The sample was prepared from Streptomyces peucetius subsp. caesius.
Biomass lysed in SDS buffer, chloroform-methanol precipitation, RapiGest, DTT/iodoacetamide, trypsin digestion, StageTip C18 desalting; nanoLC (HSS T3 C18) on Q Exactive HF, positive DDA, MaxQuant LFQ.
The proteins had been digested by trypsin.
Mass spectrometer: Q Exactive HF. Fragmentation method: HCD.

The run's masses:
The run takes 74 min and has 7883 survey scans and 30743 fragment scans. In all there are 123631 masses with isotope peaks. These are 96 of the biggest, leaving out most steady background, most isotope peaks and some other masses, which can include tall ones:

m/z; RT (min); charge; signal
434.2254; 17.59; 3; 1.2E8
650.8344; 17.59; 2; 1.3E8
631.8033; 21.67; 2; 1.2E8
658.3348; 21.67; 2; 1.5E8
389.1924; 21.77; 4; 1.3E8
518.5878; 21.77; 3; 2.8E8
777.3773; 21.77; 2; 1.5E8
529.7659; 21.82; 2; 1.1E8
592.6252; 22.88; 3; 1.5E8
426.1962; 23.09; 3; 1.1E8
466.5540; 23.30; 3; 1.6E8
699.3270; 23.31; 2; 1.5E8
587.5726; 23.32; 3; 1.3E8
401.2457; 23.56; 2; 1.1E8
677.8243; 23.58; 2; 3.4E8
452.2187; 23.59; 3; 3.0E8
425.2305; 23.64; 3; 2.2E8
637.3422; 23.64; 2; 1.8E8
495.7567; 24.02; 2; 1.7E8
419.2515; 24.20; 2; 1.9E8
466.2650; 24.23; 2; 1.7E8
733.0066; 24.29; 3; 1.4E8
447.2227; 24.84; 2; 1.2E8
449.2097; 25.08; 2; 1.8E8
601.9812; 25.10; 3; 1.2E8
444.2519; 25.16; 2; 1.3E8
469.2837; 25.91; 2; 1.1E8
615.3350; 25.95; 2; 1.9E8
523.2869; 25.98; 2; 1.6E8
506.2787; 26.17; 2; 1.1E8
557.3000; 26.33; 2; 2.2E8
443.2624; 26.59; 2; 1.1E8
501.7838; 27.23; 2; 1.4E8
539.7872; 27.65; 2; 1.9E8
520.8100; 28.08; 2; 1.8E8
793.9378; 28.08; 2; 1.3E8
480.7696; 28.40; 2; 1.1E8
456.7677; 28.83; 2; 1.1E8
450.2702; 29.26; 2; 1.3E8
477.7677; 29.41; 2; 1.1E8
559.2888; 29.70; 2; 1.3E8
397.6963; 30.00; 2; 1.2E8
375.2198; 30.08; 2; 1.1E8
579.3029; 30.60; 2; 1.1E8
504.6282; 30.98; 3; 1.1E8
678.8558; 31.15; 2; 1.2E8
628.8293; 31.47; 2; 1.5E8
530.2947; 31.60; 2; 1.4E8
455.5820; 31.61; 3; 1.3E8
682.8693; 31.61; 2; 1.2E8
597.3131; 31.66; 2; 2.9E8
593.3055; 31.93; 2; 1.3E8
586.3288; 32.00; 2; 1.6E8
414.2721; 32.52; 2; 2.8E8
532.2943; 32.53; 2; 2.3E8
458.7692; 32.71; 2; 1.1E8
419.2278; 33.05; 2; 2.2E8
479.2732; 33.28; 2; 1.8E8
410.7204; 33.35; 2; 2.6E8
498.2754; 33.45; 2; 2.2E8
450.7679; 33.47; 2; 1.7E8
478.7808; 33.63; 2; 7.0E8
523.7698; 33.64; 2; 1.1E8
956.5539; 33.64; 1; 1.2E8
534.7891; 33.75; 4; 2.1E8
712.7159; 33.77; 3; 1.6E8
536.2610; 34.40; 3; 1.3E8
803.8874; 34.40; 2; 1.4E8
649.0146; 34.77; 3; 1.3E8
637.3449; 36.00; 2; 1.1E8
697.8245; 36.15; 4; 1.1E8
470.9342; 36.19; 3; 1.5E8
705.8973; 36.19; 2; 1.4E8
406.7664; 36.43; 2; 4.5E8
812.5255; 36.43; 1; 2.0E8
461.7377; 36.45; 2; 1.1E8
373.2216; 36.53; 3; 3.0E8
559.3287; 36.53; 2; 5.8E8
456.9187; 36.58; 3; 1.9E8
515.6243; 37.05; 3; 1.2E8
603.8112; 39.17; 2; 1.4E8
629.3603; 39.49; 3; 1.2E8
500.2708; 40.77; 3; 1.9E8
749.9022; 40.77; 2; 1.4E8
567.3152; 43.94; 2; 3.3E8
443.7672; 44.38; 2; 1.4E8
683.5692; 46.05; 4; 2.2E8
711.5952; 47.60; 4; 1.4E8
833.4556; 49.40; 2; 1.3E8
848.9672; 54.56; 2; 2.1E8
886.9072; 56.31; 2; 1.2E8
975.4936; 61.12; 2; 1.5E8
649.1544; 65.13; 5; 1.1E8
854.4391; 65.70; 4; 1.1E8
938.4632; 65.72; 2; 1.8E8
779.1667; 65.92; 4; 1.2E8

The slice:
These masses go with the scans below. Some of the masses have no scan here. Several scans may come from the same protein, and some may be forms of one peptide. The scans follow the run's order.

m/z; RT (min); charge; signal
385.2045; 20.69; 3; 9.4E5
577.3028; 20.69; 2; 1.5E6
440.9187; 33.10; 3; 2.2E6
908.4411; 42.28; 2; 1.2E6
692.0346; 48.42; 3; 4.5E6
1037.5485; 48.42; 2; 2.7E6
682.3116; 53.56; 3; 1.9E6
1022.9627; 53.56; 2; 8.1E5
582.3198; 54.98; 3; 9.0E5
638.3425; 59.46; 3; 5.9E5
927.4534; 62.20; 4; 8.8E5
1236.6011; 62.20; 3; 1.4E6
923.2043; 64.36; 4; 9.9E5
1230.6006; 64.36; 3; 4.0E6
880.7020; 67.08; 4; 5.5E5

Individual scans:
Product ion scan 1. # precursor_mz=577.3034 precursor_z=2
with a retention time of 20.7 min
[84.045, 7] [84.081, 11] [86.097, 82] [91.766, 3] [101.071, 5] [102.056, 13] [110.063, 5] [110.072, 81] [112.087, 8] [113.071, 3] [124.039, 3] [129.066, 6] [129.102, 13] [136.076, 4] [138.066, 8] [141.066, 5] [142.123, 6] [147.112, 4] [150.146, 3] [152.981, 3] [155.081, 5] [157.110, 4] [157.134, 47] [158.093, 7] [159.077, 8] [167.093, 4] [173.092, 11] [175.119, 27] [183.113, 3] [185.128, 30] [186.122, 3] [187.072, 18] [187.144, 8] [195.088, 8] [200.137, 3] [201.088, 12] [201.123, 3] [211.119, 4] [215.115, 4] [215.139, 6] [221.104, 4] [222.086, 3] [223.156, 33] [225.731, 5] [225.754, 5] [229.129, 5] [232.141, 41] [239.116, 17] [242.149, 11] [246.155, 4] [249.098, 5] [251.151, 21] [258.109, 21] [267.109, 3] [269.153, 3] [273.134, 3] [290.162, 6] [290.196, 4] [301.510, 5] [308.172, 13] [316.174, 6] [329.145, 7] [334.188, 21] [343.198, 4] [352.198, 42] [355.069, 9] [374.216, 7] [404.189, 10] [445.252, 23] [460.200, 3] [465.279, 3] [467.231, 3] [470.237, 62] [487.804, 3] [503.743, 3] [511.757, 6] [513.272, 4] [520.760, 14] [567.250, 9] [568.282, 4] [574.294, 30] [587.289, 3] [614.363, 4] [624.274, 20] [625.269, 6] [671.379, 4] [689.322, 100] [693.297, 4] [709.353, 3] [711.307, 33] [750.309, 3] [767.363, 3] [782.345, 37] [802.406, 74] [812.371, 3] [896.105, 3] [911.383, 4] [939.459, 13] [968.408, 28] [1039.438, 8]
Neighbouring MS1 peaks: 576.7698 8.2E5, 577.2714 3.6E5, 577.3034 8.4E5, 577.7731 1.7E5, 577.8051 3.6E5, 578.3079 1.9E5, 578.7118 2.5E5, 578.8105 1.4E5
Candidates:
1. LTHIDEAGAAR, 99%
Labelled peaks:
175.119  y1+
246.155  y2+
374.216  y4+
445.252  y5+
574.294  y6+
689.322  y7+
802.406  y8+
939.459  y9+
470.237  y9++
520.760  y10++
215.139  b2+
352.198  b3+
465.279  b4+
709.353  b6+
157.110  y1-H2O+
158.093  y1-NH3+
229.129  y2-NH3+
511.757  y10-H2O++
334.188  b3-H2O+
187.144  a2+
101.071  internal-AG-CO
129.066  internal-AG
173.092  internal-EA-CO
201.088  internal-EA
211.119  internal-TH-CO
221.104  internal-TH-H2O
223.156  internal-HI-CO
239.116  internal-TH
251.151  internal-HI
258.109  internal-EAG
329.145  internal-EAGA
84.045  immonium E-H2O
86.097  immonium L/I
102.056  immonium E
110.072  immonium H
112.087  immonium R-NH3

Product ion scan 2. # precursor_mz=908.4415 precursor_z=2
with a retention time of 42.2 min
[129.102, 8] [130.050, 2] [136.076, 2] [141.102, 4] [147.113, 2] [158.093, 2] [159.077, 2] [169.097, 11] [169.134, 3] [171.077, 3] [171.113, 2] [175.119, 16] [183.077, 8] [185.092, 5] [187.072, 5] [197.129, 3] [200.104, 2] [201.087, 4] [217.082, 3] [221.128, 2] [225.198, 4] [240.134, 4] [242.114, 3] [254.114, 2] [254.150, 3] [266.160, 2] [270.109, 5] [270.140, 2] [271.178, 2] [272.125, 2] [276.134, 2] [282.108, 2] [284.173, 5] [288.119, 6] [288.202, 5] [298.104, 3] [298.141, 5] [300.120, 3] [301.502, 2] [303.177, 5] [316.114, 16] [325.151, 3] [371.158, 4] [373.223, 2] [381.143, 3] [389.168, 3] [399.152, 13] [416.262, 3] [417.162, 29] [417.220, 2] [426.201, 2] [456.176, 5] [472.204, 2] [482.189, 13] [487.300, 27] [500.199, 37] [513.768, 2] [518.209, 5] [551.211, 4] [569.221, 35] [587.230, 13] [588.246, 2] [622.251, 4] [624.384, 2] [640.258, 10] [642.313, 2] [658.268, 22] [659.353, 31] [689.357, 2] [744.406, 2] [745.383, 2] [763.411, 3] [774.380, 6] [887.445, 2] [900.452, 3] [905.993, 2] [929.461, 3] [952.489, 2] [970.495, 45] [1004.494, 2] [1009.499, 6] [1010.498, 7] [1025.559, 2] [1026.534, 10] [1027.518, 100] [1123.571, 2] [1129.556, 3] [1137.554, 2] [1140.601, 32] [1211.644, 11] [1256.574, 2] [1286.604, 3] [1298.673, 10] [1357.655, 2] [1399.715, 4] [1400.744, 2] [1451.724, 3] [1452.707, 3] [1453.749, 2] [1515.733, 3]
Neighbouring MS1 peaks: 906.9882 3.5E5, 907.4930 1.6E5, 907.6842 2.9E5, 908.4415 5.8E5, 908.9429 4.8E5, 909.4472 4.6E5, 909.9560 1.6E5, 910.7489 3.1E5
Candidates:
1. (+42.01)-SADTTSAIGPVDGDAQLR, 99%
Labelled peaks:
175.119  y1+
288.202  y2+
416.262  y3+
487.300  y4+
659.353  y6+
774.380  y7+
970.495  y9+
1027.518  y10+
1140.601  y11+
1211.644  y12+
1298.673  y13+
1399.715  y14+
130.050  b1+
201.087  b2+
316.114  b3+
417.162  b4+
518.209  b5+
158.093  y1-NH3+
271.178  y2-NH3+
952.489  y9-H2O+
1009.499  y10-H2O+
1010.498  y10-NH3+
1123.571  y11-NH3+
183.077  b2-H2O+
298.104  b3-H2O+
399.152  b4-H2O+
500.199  b5-H2O+
587.230  b6-H2O+
658.268  b7-H2O+
288.119  a3+
389.168  a4+
159.077  internal-SA
169.134  internal-PV-CO
171.113  internal-IG
187.072  internal-AD
197.129  internal-PV
200.104  internal-AQ
217.082  internal-DT
254.150  internal-GPV
272.125  internal-VDG

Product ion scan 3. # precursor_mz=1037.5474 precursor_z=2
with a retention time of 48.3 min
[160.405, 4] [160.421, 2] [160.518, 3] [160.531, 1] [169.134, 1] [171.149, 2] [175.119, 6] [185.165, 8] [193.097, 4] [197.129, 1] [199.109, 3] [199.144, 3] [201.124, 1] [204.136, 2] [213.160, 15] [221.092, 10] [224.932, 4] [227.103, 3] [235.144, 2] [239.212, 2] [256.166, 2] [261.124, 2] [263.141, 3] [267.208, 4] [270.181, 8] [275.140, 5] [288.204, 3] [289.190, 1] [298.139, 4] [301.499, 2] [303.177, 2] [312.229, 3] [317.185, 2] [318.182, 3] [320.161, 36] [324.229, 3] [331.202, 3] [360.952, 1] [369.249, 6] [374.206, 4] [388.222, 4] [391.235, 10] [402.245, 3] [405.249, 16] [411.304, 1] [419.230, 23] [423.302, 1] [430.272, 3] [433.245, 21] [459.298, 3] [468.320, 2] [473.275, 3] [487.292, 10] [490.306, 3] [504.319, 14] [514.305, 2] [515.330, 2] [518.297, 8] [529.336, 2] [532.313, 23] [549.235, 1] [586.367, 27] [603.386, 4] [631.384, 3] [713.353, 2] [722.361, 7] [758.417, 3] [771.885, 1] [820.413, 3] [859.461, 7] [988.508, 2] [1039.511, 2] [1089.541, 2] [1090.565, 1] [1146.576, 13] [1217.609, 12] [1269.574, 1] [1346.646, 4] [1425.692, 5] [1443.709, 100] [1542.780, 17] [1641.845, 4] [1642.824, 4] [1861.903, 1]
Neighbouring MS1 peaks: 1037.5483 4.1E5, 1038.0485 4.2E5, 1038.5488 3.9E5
Candidates:
1. LVGYVVPEAGTETGDALVQR, 99%
Labelled peaks:
175.119  y1+
303.177  y2+
402.245  y3+
515.330  y4+
586.367  y5+
758.417  y7+
859.461  y8+
988.508  y9+
1089.541  y10+
1146.576  y11+
1217.609  y12+
1346.646  y13+
1443.709  y14+
722.361  y14++
1542.780  y15+
771.885  y15++
1641.845  y16+
213.160  b2+
270.181  b3+
433.245  b4+
532.313  b5+
631.384  b6+
1425.692  y14-H2O+
713.353  y14-H2O++
514.305  b5-H2O+
185.165  a2+
405.249  a4+
504.319  a5+
603.386  a6+
169.134  internal-VP-CO
171.149  internal-VV-CO
193.097  internal-GY-CO
197.129  internal-VP
199.109  internal-PE-CO
199.144  internal-VV
221.092  internal-GY
227.103  internal-PE
235.144  internal-YV-CO
263.141  internal-YV
298.139  internal-PEA
320.161  internal-VGY
419.230  internal-VGYV

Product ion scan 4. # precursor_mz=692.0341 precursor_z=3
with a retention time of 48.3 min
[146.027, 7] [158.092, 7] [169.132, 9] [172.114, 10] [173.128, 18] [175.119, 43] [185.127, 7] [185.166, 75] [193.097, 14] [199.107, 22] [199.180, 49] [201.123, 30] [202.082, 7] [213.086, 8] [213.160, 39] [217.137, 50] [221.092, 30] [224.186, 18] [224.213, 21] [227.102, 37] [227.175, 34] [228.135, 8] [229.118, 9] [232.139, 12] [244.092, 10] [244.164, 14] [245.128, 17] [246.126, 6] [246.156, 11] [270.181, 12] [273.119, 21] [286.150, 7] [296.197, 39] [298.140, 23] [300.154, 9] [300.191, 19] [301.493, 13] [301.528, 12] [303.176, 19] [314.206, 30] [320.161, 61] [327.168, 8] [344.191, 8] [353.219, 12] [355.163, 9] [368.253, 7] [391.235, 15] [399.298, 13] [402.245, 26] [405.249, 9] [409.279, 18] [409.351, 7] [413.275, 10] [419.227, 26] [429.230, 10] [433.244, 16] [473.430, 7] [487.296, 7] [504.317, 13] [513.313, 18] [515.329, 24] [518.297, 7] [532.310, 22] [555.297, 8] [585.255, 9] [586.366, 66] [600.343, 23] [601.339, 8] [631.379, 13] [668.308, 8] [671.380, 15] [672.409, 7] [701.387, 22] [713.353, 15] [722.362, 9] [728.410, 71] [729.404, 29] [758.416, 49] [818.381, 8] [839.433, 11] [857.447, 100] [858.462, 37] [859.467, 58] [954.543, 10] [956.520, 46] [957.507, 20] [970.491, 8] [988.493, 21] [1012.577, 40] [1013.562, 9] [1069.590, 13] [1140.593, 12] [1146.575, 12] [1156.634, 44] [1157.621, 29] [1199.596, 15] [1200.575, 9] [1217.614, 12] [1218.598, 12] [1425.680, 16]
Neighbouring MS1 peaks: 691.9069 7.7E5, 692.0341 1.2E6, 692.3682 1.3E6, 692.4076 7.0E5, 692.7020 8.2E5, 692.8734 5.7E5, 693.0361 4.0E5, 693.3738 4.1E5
Same neutral mass as scan 3, at another charge and at about the same time. The peaks in common include scan 3's y4+, y5+, y7+, y8+, y9+, y11+, y12+ and y14++.
Candidates:
1. LVGYVVPEAGTETGDALVQR, 99%
Labelled peaks:
175.119  y1+
303.176  y2+
402.245  y3+
515.329  y4+
586.366  y5+
701.387  y6+
758.416  y7+
859.467  y8+
988.493  y9+
1146.575  y11+
1217.614  y12+
722.362  y14++
213.160  b2+
270.181  b3+
433.244  b4+
532.310  b5+
631.379  b6+
158.092  y1-NH3+
286.150  y2-NH3+
970.491  y9-H2O+
1199.596  y12-H2O+
1200.575  y12-NH3+
1425.680  y14-H2O+
713.353  y14-H2O++
185.166  a2+
405.249  a4+
504.317  a5+
244.092  internal-GDA
296.197  internal-VVP
298.140  internal-PEA
300.154  internal-DAL
320.161  internal-VGY
355.163  internal-PEAG
419.227  internal-VGYV
585.255  internal-PEAGTE

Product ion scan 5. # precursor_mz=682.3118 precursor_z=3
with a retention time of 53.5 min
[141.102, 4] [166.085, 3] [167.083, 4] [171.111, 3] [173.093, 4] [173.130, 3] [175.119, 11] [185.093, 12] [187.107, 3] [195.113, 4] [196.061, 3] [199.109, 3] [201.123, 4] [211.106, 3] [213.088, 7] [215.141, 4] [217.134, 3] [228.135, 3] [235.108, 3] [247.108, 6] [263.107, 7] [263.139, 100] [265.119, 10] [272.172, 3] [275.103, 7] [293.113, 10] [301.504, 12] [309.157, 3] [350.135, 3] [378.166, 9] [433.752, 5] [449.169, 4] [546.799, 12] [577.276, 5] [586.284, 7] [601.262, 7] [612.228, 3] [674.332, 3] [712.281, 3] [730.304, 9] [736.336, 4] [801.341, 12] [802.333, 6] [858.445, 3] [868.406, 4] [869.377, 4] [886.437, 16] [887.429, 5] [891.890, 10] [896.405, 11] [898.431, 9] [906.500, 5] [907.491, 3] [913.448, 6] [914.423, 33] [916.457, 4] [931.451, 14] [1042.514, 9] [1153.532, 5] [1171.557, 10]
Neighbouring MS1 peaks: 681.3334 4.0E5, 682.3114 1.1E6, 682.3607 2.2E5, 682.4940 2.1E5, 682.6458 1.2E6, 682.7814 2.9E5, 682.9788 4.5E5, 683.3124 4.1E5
Candidates:
1. EAERDEALKEYEGFDPF, 99%
Labelled peaks:
166.085  y1+
263.139  y2+
378.166  y3+
601.262  b5+
730.304  b6+
801.341  b7+
914.423  b8+
1042.514  b9+
1171.557  b10+
586.284  b10++
891.890  b15++
235.108  b4-NH3++
712.281  b6-H2O+
896.405  b8-H2O+
1153.532  b10-H2O+
577.276  b10-H2O++
173.093  a2+
185.093  internal-DP-CO
213.088  internal-DP
265.119  internal-EY-CO
275.103  internal-EY-H2O
293.113  internal-EY
350.135  internal-YEG
449.169  internal-EGFD

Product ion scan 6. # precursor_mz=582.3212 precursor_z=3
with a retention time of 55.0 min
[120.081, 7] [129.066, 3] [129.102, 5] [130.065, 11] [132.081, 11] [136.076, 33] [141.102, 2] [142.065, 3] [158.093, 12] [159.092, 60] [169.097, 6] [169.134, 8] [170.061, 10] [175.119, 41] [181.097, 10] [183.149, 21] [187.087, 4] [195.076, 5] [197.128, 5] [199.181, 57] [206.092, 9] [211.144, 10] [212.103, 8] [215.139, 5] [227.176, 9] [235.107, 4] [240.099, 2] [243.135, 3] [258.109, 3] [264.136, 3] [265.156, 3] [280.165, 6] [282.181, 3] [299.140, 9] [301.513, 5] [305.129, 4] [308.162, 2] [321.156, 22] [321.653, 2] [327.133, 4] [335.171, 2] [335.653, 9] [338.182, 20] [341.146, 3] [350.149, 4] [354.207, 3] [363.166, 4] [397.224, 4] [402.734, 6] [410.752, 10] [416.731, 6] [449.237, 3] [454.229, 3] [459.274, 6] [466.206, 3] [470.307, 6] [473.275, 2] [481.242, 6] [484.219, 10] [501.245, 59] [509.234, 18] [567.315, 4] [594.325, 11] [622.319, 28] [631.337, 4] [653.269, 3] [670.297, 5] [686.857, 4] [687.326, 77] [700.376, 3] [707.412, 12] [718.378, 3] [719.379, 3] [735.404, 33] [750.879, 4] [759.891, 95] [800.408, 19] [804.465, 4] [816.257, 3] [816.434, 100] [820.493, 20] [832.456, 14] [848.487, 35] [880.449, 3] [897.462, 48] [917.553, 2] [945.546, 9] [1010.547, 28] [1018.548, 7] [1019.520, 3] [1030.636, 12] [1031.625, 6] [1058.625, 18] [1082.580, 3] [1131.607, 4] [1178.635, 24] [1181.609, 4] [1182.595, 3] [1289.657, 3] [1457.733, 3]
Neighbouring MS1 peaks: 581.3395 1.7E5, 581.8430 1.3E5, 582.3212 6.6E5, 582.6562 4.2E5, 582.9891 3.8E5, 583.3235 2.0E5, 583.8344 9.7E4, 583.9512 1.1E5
Candidates:
1. LLQLPPGEPVM(+15.99)ELHR, 85%
Protein: GntR family transcriptional regulator (OGH68_14905, A0ABY6I6M5)
Labelled peaks:
175.119  y1+
800.408  y6+
897.462  y7+
449.237  y7++
759.891  y13++
816.434  y14++
227.176  b2+
848.487  b8+
945.546  b9+
158.093  y1-NH3+
686.857  y12-H2O++
750.879  y13-H2O++
199.181  a2+
820.493  a8+

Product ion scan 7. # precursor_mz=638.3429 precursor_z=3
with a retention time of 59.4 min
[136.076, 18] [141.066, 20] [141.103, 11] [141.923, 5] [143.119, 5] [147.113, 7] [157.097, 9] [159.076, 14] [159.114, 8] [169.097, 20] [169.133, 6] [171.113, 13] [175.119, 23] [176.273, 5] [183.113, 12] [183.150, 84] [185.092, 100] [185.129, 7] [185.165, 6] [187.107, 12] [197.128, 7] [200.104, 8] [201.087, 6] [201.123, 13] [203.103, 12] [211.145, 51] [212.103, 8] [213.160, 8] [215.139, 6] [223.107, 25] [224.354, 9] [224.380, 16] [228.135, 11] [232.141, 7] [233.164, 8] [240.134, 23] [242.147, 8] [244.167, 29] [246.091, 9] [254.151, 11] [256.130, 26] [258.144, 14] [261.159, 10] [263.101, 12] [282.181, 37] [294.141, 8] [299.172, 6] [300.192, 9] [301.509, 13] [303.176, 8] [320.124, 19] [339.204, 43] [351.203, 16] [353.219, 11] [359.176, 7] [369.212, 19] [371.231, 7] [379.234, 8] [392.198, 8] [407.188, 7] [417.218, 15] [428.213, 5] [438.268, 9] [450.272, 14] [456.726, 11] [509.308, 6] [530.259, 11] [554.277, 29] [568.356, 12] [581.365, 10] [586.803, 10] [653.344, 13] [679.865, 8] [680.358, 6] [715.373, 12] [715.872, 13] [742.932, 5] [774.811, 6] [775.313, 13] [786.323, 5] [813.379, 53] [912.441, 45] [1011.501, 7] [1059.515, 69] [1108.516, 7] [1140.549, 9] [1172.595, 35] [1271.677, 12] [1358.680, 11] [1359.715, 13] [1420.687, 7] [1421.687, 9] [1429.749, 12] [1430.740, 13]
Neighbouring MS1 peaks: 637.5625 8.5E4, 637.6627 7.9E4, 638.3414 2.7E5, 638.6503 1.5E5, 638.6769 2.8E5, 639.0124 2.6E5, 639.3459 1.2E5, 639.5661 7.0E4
Candidates:
1. TTAPLASVLFVC(+57.02)VHNAGR, 99%
Labelled peaks:
175.119  y1+
232.141  y2+
303.176  y3+
417.218  y4+
554.277  y5+
653.344  y6+
813.379  y7+
407.188  y7++
912.441  y8+
456.726  y8++
1059.515  y9+
530.259  y9++
1172.595  y10+
586.803  y10++
1271.677  y11+
1358.680  y12+
679.865  y12++
1429.749  y13+
715.373  y13++
203.103  b2+
1359.715  b13+
185.092  b2-H2O+
256.130  b3-H2O+
240.134  internal-ASV-H2O
258.144  internal-ASV
282.181  internal-APL
300.192  internal-SVL
353.219  internal-APLA
359.176  internal-VC(+57.02)V
369.212  internal-PLAS
581.365  internal-PLASVL
715.872  y13++ M+1
1430.740  y13+ M+1

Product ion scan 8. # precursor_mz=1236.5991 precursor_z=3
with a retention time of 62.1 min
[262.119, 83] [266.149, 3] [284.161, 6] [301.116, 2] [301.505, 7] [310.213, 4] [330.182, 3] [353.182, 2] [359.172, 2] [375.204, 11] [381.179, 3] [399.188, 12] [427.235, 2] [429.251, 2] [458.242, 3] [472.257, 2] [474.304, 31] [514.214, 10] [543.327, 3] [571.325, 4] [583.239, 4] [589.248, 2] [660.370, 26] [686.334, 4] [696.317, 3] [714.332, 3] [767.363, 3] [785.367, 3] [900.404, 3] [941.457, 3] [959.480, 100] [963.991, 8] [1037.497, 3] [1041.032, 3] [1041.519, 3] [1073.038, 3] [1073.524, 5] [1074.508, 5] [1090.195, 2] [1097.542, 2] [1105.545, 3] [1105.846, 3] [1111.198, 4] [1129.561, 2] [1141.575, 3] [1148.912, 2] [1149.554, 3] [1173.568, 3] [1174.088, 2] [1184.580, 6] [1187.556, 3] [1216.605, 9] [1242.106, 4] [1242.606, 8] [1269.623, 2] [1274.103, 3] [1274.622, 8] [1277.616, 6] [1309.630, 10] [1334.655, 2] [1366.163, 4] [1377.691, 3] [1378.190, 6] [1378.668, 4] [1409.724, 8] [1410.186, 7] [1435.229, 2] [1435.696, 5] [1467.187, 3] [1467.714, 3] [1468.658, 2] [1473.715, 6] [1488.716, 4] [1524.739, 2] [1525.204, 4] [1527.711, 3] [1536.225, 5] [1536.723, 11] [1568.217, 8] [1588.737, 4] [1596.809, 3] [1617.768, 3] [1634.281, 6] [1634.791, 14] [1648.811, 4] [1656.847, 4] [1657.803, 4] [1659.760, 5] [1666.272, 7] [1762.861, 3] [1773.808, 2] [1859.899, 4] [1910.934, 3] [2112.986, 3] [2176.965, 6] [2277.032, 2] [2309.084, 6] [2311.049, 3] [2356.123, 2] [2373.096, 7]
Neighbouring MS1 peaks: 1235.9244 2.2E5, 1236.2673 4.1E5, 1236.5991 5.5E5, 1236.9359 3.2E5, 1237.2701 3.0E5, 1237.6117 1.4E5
Candidates:
1. FNLPVSDDSLADSSLAM(+15.99)GGRPAPFGLDPSDADTVVR selected as M+2, 99%
Labelled peaks:
474.304  y4+
660.370  y6+
959.480  y9+
1074.508  y10+
1488.716  y14+
1656.847  y16+
963.991  y19++
1037.497  y20++
1073.038  y21++
1129.561  y22++
1216.605  y24++
1274.103  y25++
1309.630  y26++
1366.163  y27++
1467.187  y29++
1524.739  y30++
1568.217  y31++
1617.768  y32++
1666.272  y33++
1111.198  y33+++
262.119  b2+
375.204  b3+
472.257  b4+
571.325  b5+
941.457  y9-H2O+
1041.032  y21-CH4SO++
1242.106  y25-CH4SO++
1536.225  y31-CH4SO++
1657.803  y33-NH3++
1141.575  b11-H2O+
1149.554  b23-NH3++
543.327  a5+
266.149  internal-PAP
284.161  internal-PVS
310.213  internal-LPV
399.188  internal-PVSD
514.214  internal-PVSDD
1242.606  y25-CH4SO++ M+1
1536.723  y31-CH4SO++ M+1

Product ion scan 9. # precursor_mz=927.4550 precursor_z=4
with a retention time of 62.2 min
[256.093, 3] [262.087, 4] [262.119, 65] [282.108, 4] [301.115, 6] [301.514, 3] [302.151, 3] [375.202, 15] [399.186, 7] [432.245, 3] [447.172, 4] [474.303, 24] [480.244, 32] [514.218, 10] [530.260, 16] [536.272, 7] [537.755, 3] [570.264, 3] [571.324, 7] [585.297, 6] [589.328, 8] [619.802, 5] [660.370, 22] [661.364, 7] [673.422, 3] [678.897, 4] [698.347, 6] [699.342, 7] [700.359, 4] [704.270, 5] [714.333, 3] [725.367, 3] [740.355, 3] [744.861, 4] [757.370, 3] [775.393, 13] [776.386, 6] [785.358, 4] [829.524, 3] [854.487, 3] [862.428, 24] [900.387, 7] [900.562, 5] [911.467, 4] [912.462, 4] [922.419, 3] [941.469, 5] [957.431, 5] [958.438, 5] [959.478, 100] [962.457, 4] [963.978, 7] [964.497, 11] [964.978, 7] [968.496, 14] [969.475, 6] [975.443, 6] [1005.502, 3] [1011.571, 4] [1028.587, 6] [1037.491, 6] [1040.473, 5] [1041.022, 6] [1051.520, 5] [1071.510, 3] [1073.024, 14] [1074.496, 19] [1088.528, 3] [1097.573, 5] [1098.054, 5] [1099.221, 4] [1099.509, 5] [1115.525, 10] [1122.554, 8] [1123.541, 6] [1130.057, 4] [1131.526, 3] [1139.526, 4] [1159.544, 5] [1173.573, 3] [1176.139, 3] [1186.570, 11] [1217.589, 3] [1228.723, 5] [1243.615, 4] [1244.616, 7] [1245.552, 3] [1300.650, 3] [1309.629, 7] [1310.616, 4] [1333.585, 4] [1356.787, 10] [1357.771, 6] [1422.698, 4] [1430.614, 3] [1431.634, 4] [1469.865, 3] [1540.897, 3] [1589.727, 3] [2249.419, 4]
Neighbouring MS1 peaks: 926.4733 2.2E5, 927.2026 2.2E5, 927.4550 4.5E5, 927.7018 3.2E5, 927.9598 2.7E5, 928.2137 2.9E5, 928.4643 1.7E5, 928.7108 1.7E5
Candidates:
1. FNLPVSDDSLADSSLAM(+15.99)GGRPAPFGLDPSDADTVVR selected as M+1, 99%
Labelled peaks:
474.303  y4+
589.328  y5+
660.370  y6+
775.393  y7+
862.428  y8+
959.478  y9+
480.244  y9++
1074.496  y10+
537.755  y10++
1244.616  y12+
744.861  y14++
963.978  y19++
1037.491  y20++
1073.024  y21++
1309.629  y26++
262.119  b2+
375.202  b3+
571.324  b5+
975.443  b9+
1088.528  b10+
1422.698  b28++
941.469  y9-H2O+
585.297  y11-H2O++
1005.502  y20-CH4SO++
1041.022  y21-CH4SO++
957.431  b9-H2O+
1071.510  b10-NH3+
1431.634  b14-NH3+
262.087  internal-M(+15.99)GG
302.151  internal-PFG
399.186  internal-PVSD
530.260  internal-PFGLD
958.438  b9-H2O+ M+1

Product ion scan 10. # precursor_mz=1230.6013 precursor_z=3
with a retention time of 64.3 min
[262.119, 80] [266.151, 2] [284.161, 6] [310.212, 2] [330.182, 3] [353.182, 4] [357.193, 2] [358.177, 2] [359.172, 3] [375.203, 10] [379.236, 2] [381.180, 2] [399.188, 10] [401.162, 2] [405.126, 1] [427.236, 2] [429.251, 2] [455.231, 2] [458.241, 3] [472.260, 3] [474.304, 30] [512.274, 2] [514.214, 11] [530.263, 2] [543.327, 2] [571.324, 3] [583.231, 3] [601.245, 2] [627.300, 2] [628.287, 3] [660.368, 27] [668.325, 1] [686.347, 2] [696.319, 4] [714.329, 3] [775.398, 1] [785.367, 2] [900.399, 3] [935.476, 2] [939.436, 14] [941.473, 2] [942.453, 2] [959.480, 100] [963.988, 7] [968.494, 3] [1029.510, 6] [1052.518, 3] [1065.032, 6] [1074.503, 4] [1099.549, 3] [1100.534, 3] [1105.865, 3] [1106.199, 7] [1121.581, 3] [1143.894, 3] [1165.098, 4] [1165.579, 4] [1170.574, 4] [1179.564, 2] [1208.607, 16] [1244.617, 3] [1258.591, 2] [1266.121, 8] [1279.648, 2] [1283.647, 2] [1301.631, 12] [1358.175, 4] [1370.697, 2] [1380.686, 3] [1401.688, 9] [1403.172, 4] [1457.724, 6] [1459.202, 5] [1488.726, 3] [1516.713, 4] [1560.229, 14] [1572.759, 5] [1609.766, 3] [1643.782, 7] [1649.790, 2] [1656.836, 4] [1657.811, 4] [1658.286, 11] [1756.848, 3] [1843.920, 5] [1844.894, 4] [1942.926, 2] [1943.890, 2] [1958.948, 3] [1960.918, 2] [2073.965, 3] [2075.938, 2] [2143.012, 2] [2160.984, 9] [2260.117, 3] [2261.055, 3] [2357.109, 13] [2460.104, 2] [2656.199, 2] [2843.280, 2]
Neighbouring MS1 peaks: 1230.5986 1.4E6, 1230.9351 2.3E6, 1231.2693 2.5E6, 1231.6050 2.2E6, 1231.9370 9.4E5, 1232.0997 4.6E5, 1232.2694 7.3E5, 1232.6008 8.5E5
Candidates:
1. FNLPVSDDSLADSSLAMGGRPAPFGLDPSDADTVVR, 99%
Labelled peaks:
474.304  y4+
660.368  y6+
775.398  y7+
959.480  y9+
1074.503  y10+
1244.617  y12+
1488.726  y14+
1656.836  y16+
935.476  y18++
963.988  y19++
1029.510  y20++
1065.032  y21++
1121.581  y22++
1165.098  y23++
1208.607  y24++
1266.121  y25++
1301.631  y26++
1358.175  y27++
1401.688  y28++
1459.202  y29++
1516.713  y30++
1560.229  y31++
1609.766  y32++
1658.286  y33++
1105.865  y33+++
262.119  b2+
375.203  b3+
472.260  b4+
571.324  b5+
941.473  y9-H2O+
942.453  y9-NH3+
1170.574  y11-NH3+
1649.790  y33-NH3++
357.193  b3-H2O+
358.177  b3-NH3+
455.231  b4-NH3+
543.327  a5+
266.151  internal-PAP
284.161  internal-PVS
310.212  internal-LPV
399.188  internal-PVSD
405.126  internal-SDDS
514.214  internal-PVSDD
530.263  internal-PFGLD
601.245  internal-PVSDDS
1106.199  y33+++ M+1

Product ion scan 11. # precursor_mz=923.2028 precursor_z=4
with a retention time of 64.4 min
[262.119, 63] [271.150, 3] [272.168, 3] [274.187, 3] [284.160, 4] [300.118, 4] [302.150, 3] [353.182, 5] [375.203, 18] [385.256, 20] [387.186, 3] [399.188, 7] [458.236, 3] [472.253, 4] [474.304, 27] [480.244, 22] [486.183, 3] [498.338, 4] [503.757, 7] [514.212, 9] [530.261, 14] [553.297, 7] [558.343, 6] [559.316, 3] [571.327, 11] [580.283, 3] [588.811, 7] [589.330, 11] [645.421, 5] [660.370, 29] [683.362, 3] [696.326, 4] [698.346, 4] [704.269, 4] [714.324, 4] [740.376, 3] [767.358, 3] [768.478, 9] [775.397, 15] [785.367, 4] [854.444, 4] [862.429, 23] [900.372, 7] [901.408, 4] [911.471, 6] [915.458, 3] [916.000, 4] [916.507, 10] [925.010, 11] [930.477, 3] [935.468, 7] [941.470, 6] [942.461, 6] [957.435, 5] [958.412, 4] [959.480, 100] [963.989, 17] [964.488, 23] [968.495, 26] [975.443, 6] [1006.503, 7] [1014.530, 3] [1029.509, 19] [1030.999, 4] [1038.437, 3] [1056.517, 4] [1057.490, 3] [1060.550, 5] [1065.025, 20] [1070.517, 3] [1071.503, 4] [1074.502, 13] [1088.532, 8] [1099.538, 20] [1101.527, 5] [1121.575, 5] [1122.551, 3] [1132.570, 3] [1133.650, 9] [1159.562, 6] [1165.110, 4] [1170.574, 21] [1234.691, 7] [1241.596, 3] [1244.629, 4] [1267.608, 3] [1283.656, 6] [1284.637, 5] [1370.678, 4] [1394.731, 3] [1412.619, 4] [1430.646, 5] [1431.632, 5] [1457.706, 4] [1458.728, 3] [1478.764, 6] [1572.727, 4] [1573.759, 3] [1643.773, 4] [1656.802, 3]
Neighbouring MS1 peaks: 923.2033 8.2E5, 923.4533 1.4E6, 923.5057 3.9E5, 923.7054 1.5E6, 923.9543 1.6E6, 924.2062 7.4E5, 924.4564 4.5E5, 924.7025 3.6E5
The same neutral mass as scan 10, at another charge and at about the same time. The peaks in common include that scan's y7+, y9+, y10+, y18++, y19++, y20++, y21++ and y22++.
Candidates:
1. FNLPVSDDSLADSSLAMGGRPAPFGLDPSDADTVVR, 99%
Labelled peaks:
274.187  y2+
474.304  y4+
589.330  y5+
660.370  y6+
775.397  y7+
862.429  y8+
959.480  y9+
480.244  y9++
1074.502  y10+
935.468  y18++
963.989  y19++
1029.509  y20++
1065.025  y21++
1121.575  y22++
262.119  b2+
375.203  b3+
472.253  b4+
571.327  b5+
975.443  b9+
1088.532  b10+
1159.562  b11+
1101.527  b22++
941.470  y9-H2O+
942.461  y9-NH3+
1057.490  y10-NH3+
1170.574  y11-NH3+
1056.517  y21-NH3++
957.435  b9-H2O+
958.412  b9-NH3+
1070.517  b10-H2O+
1071.503  b10-NH3+
1430.646  b14-H2O+
1431.632  b14-NH3+
271.150  internal-GGR
284.160  internal-PVS
300.118  internal-DPS
302.150  internal-PFG
387.186  internal-DSLA
399.188  internal-PVSD
486.183  internal-PSDAD
514.212  internal-PVSDD
530.261  internal-PFGLD
964.488  y19++ M+1

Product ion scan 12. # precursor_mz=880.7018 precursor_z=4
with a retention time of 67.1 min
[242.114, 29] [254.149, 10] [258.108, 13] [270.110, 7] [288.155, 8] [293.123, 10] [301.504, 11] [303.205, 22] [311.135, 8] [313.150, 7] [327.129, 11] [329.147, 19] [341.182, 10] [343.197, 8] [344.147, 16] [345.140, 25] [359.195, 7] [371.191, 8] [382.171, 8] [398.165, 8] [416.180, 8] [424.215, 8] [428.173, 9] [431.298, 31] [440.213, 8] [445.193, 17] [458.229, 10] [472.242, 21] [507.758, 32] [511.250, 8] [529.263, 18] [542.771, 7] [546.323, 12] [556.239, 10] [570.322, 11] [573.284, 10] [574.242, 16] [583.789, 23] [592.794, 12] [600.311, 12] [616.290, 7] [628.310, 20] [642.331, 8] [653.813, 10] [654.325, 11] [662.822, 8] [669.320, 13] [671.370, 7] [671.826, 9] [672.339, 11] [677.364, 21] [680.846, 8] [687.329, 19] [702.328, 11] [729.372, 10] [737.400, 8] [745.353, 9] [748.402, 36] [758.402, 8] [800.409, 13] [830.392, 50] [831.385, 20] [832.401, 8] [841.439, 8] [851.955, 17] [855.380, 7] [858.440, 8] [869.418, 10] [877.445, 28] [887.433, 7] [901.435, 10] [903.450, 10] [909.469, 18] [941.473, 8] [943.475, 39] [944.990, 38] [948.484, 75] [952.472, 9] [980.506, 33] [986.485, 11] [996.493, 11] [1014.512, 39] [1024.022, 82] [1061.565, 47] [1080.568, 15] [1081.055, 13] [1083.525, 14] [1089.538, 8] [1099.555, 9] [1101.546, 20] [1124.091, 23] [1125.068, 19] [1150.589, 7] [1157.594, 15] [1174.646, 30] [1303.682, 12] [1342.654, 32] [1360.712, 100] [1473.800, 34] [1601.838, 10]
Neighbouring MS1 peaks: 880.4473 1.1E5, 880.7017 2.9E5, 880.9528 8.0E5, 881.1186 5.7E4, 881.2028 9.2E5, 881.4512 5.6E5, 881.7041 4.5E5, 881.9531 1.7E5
Candidates:
1. DVETKEQIASTASISAADTQIGELIAEAMDKVGK, 99%
Labelled peaks:
303.205  y3+
431.298  y4+
546.323  y5+
677.364  y6+
748.402  y7+
877.445  y8+
948.484  y9+
1061.565  y10+
1174.646  y11+
1303.682  y12+
1360.712  y13+
1473.800  y14+
737.400  y14++
1601.838  y15+
851.955  y16++
909.469  y17++
944.990  y18++
980.506  y19++
1024.022  y20++
1080.568  y21++
1124.091  y22++
344.147  b3+
445.193  b4+
573.284  b5+
702.328  b6+
830.392  b7+
943.475  b8+
472.242  b8++
1014.512  b9+
507.758  b9++
1101.546  b10+
672.339  y13-NH3++
1150.589  y23-H2O++
996.493  b9-H2O+
1083.525  b10-H2O+
592.794  b11-H2O++
628.310  b12-H2O++
1342.654  b13-H2O+
671.826  b13-H2O++
258.108  internal-EQ
288.155  internal-SIS
327.129  internal-DTQ-H2O
341.182  internal-ETK-H2O
343.197  internal-TQI
345.140  internal-DTQ
359.195  internal-ETK
371.191  internal-EQI
416.180  internal-ADTQ

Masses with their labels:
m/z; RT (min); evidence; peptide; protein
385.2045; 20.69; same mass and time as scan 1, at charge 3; LTHIDEAGAAR; -
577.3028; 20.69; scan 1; LTHIDEAGAAR; -
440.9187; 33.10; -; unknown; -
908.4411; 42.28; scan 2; (+42.01)-SADTTSAIGPVDGDAQLR; -
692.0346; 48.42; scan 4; LVGYVVPEAGTETGDALVQR; -
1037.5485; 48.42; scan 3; LVGYVVPEAGTETGDALVQR; -
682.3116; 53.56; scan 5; EAERDEALKEYEGFDPF; -
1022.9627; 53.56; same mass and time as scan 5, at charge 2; EAERDEALKEYEGFDPF; -
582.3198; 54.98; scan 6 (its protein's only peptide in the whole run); LLQLPPGEPVM(+15.99)ELHR; GntR family transcriptional regulator (A0ABY6I6M5) (rests on one peptide)
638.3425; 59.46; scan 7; TTAPLASVLFVC(+57.02)VHNAGR; -
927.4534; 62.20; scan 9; FNLPVSDDSLADSSLAM(+15.99)GGRPAPFGLDPSDADTVVR selected as M+1; -
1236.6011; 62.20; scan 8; FNLPVSDDSLADSSLAM(+15.99)GGRPAPFGLDPSDADTVVR selected as M+2; -
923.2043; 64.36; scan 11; FNLPVSDDSLADSSLAMGGRPAPFGLDPSDADTVVR; -
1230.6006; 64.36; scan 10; FNLPVSDDSLADSSLAMGGRPAPFGLDPSDADTVVR; -
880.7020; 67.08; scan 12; DVETKEQIASTASISAADTQIGELIAEAMDKVGK; -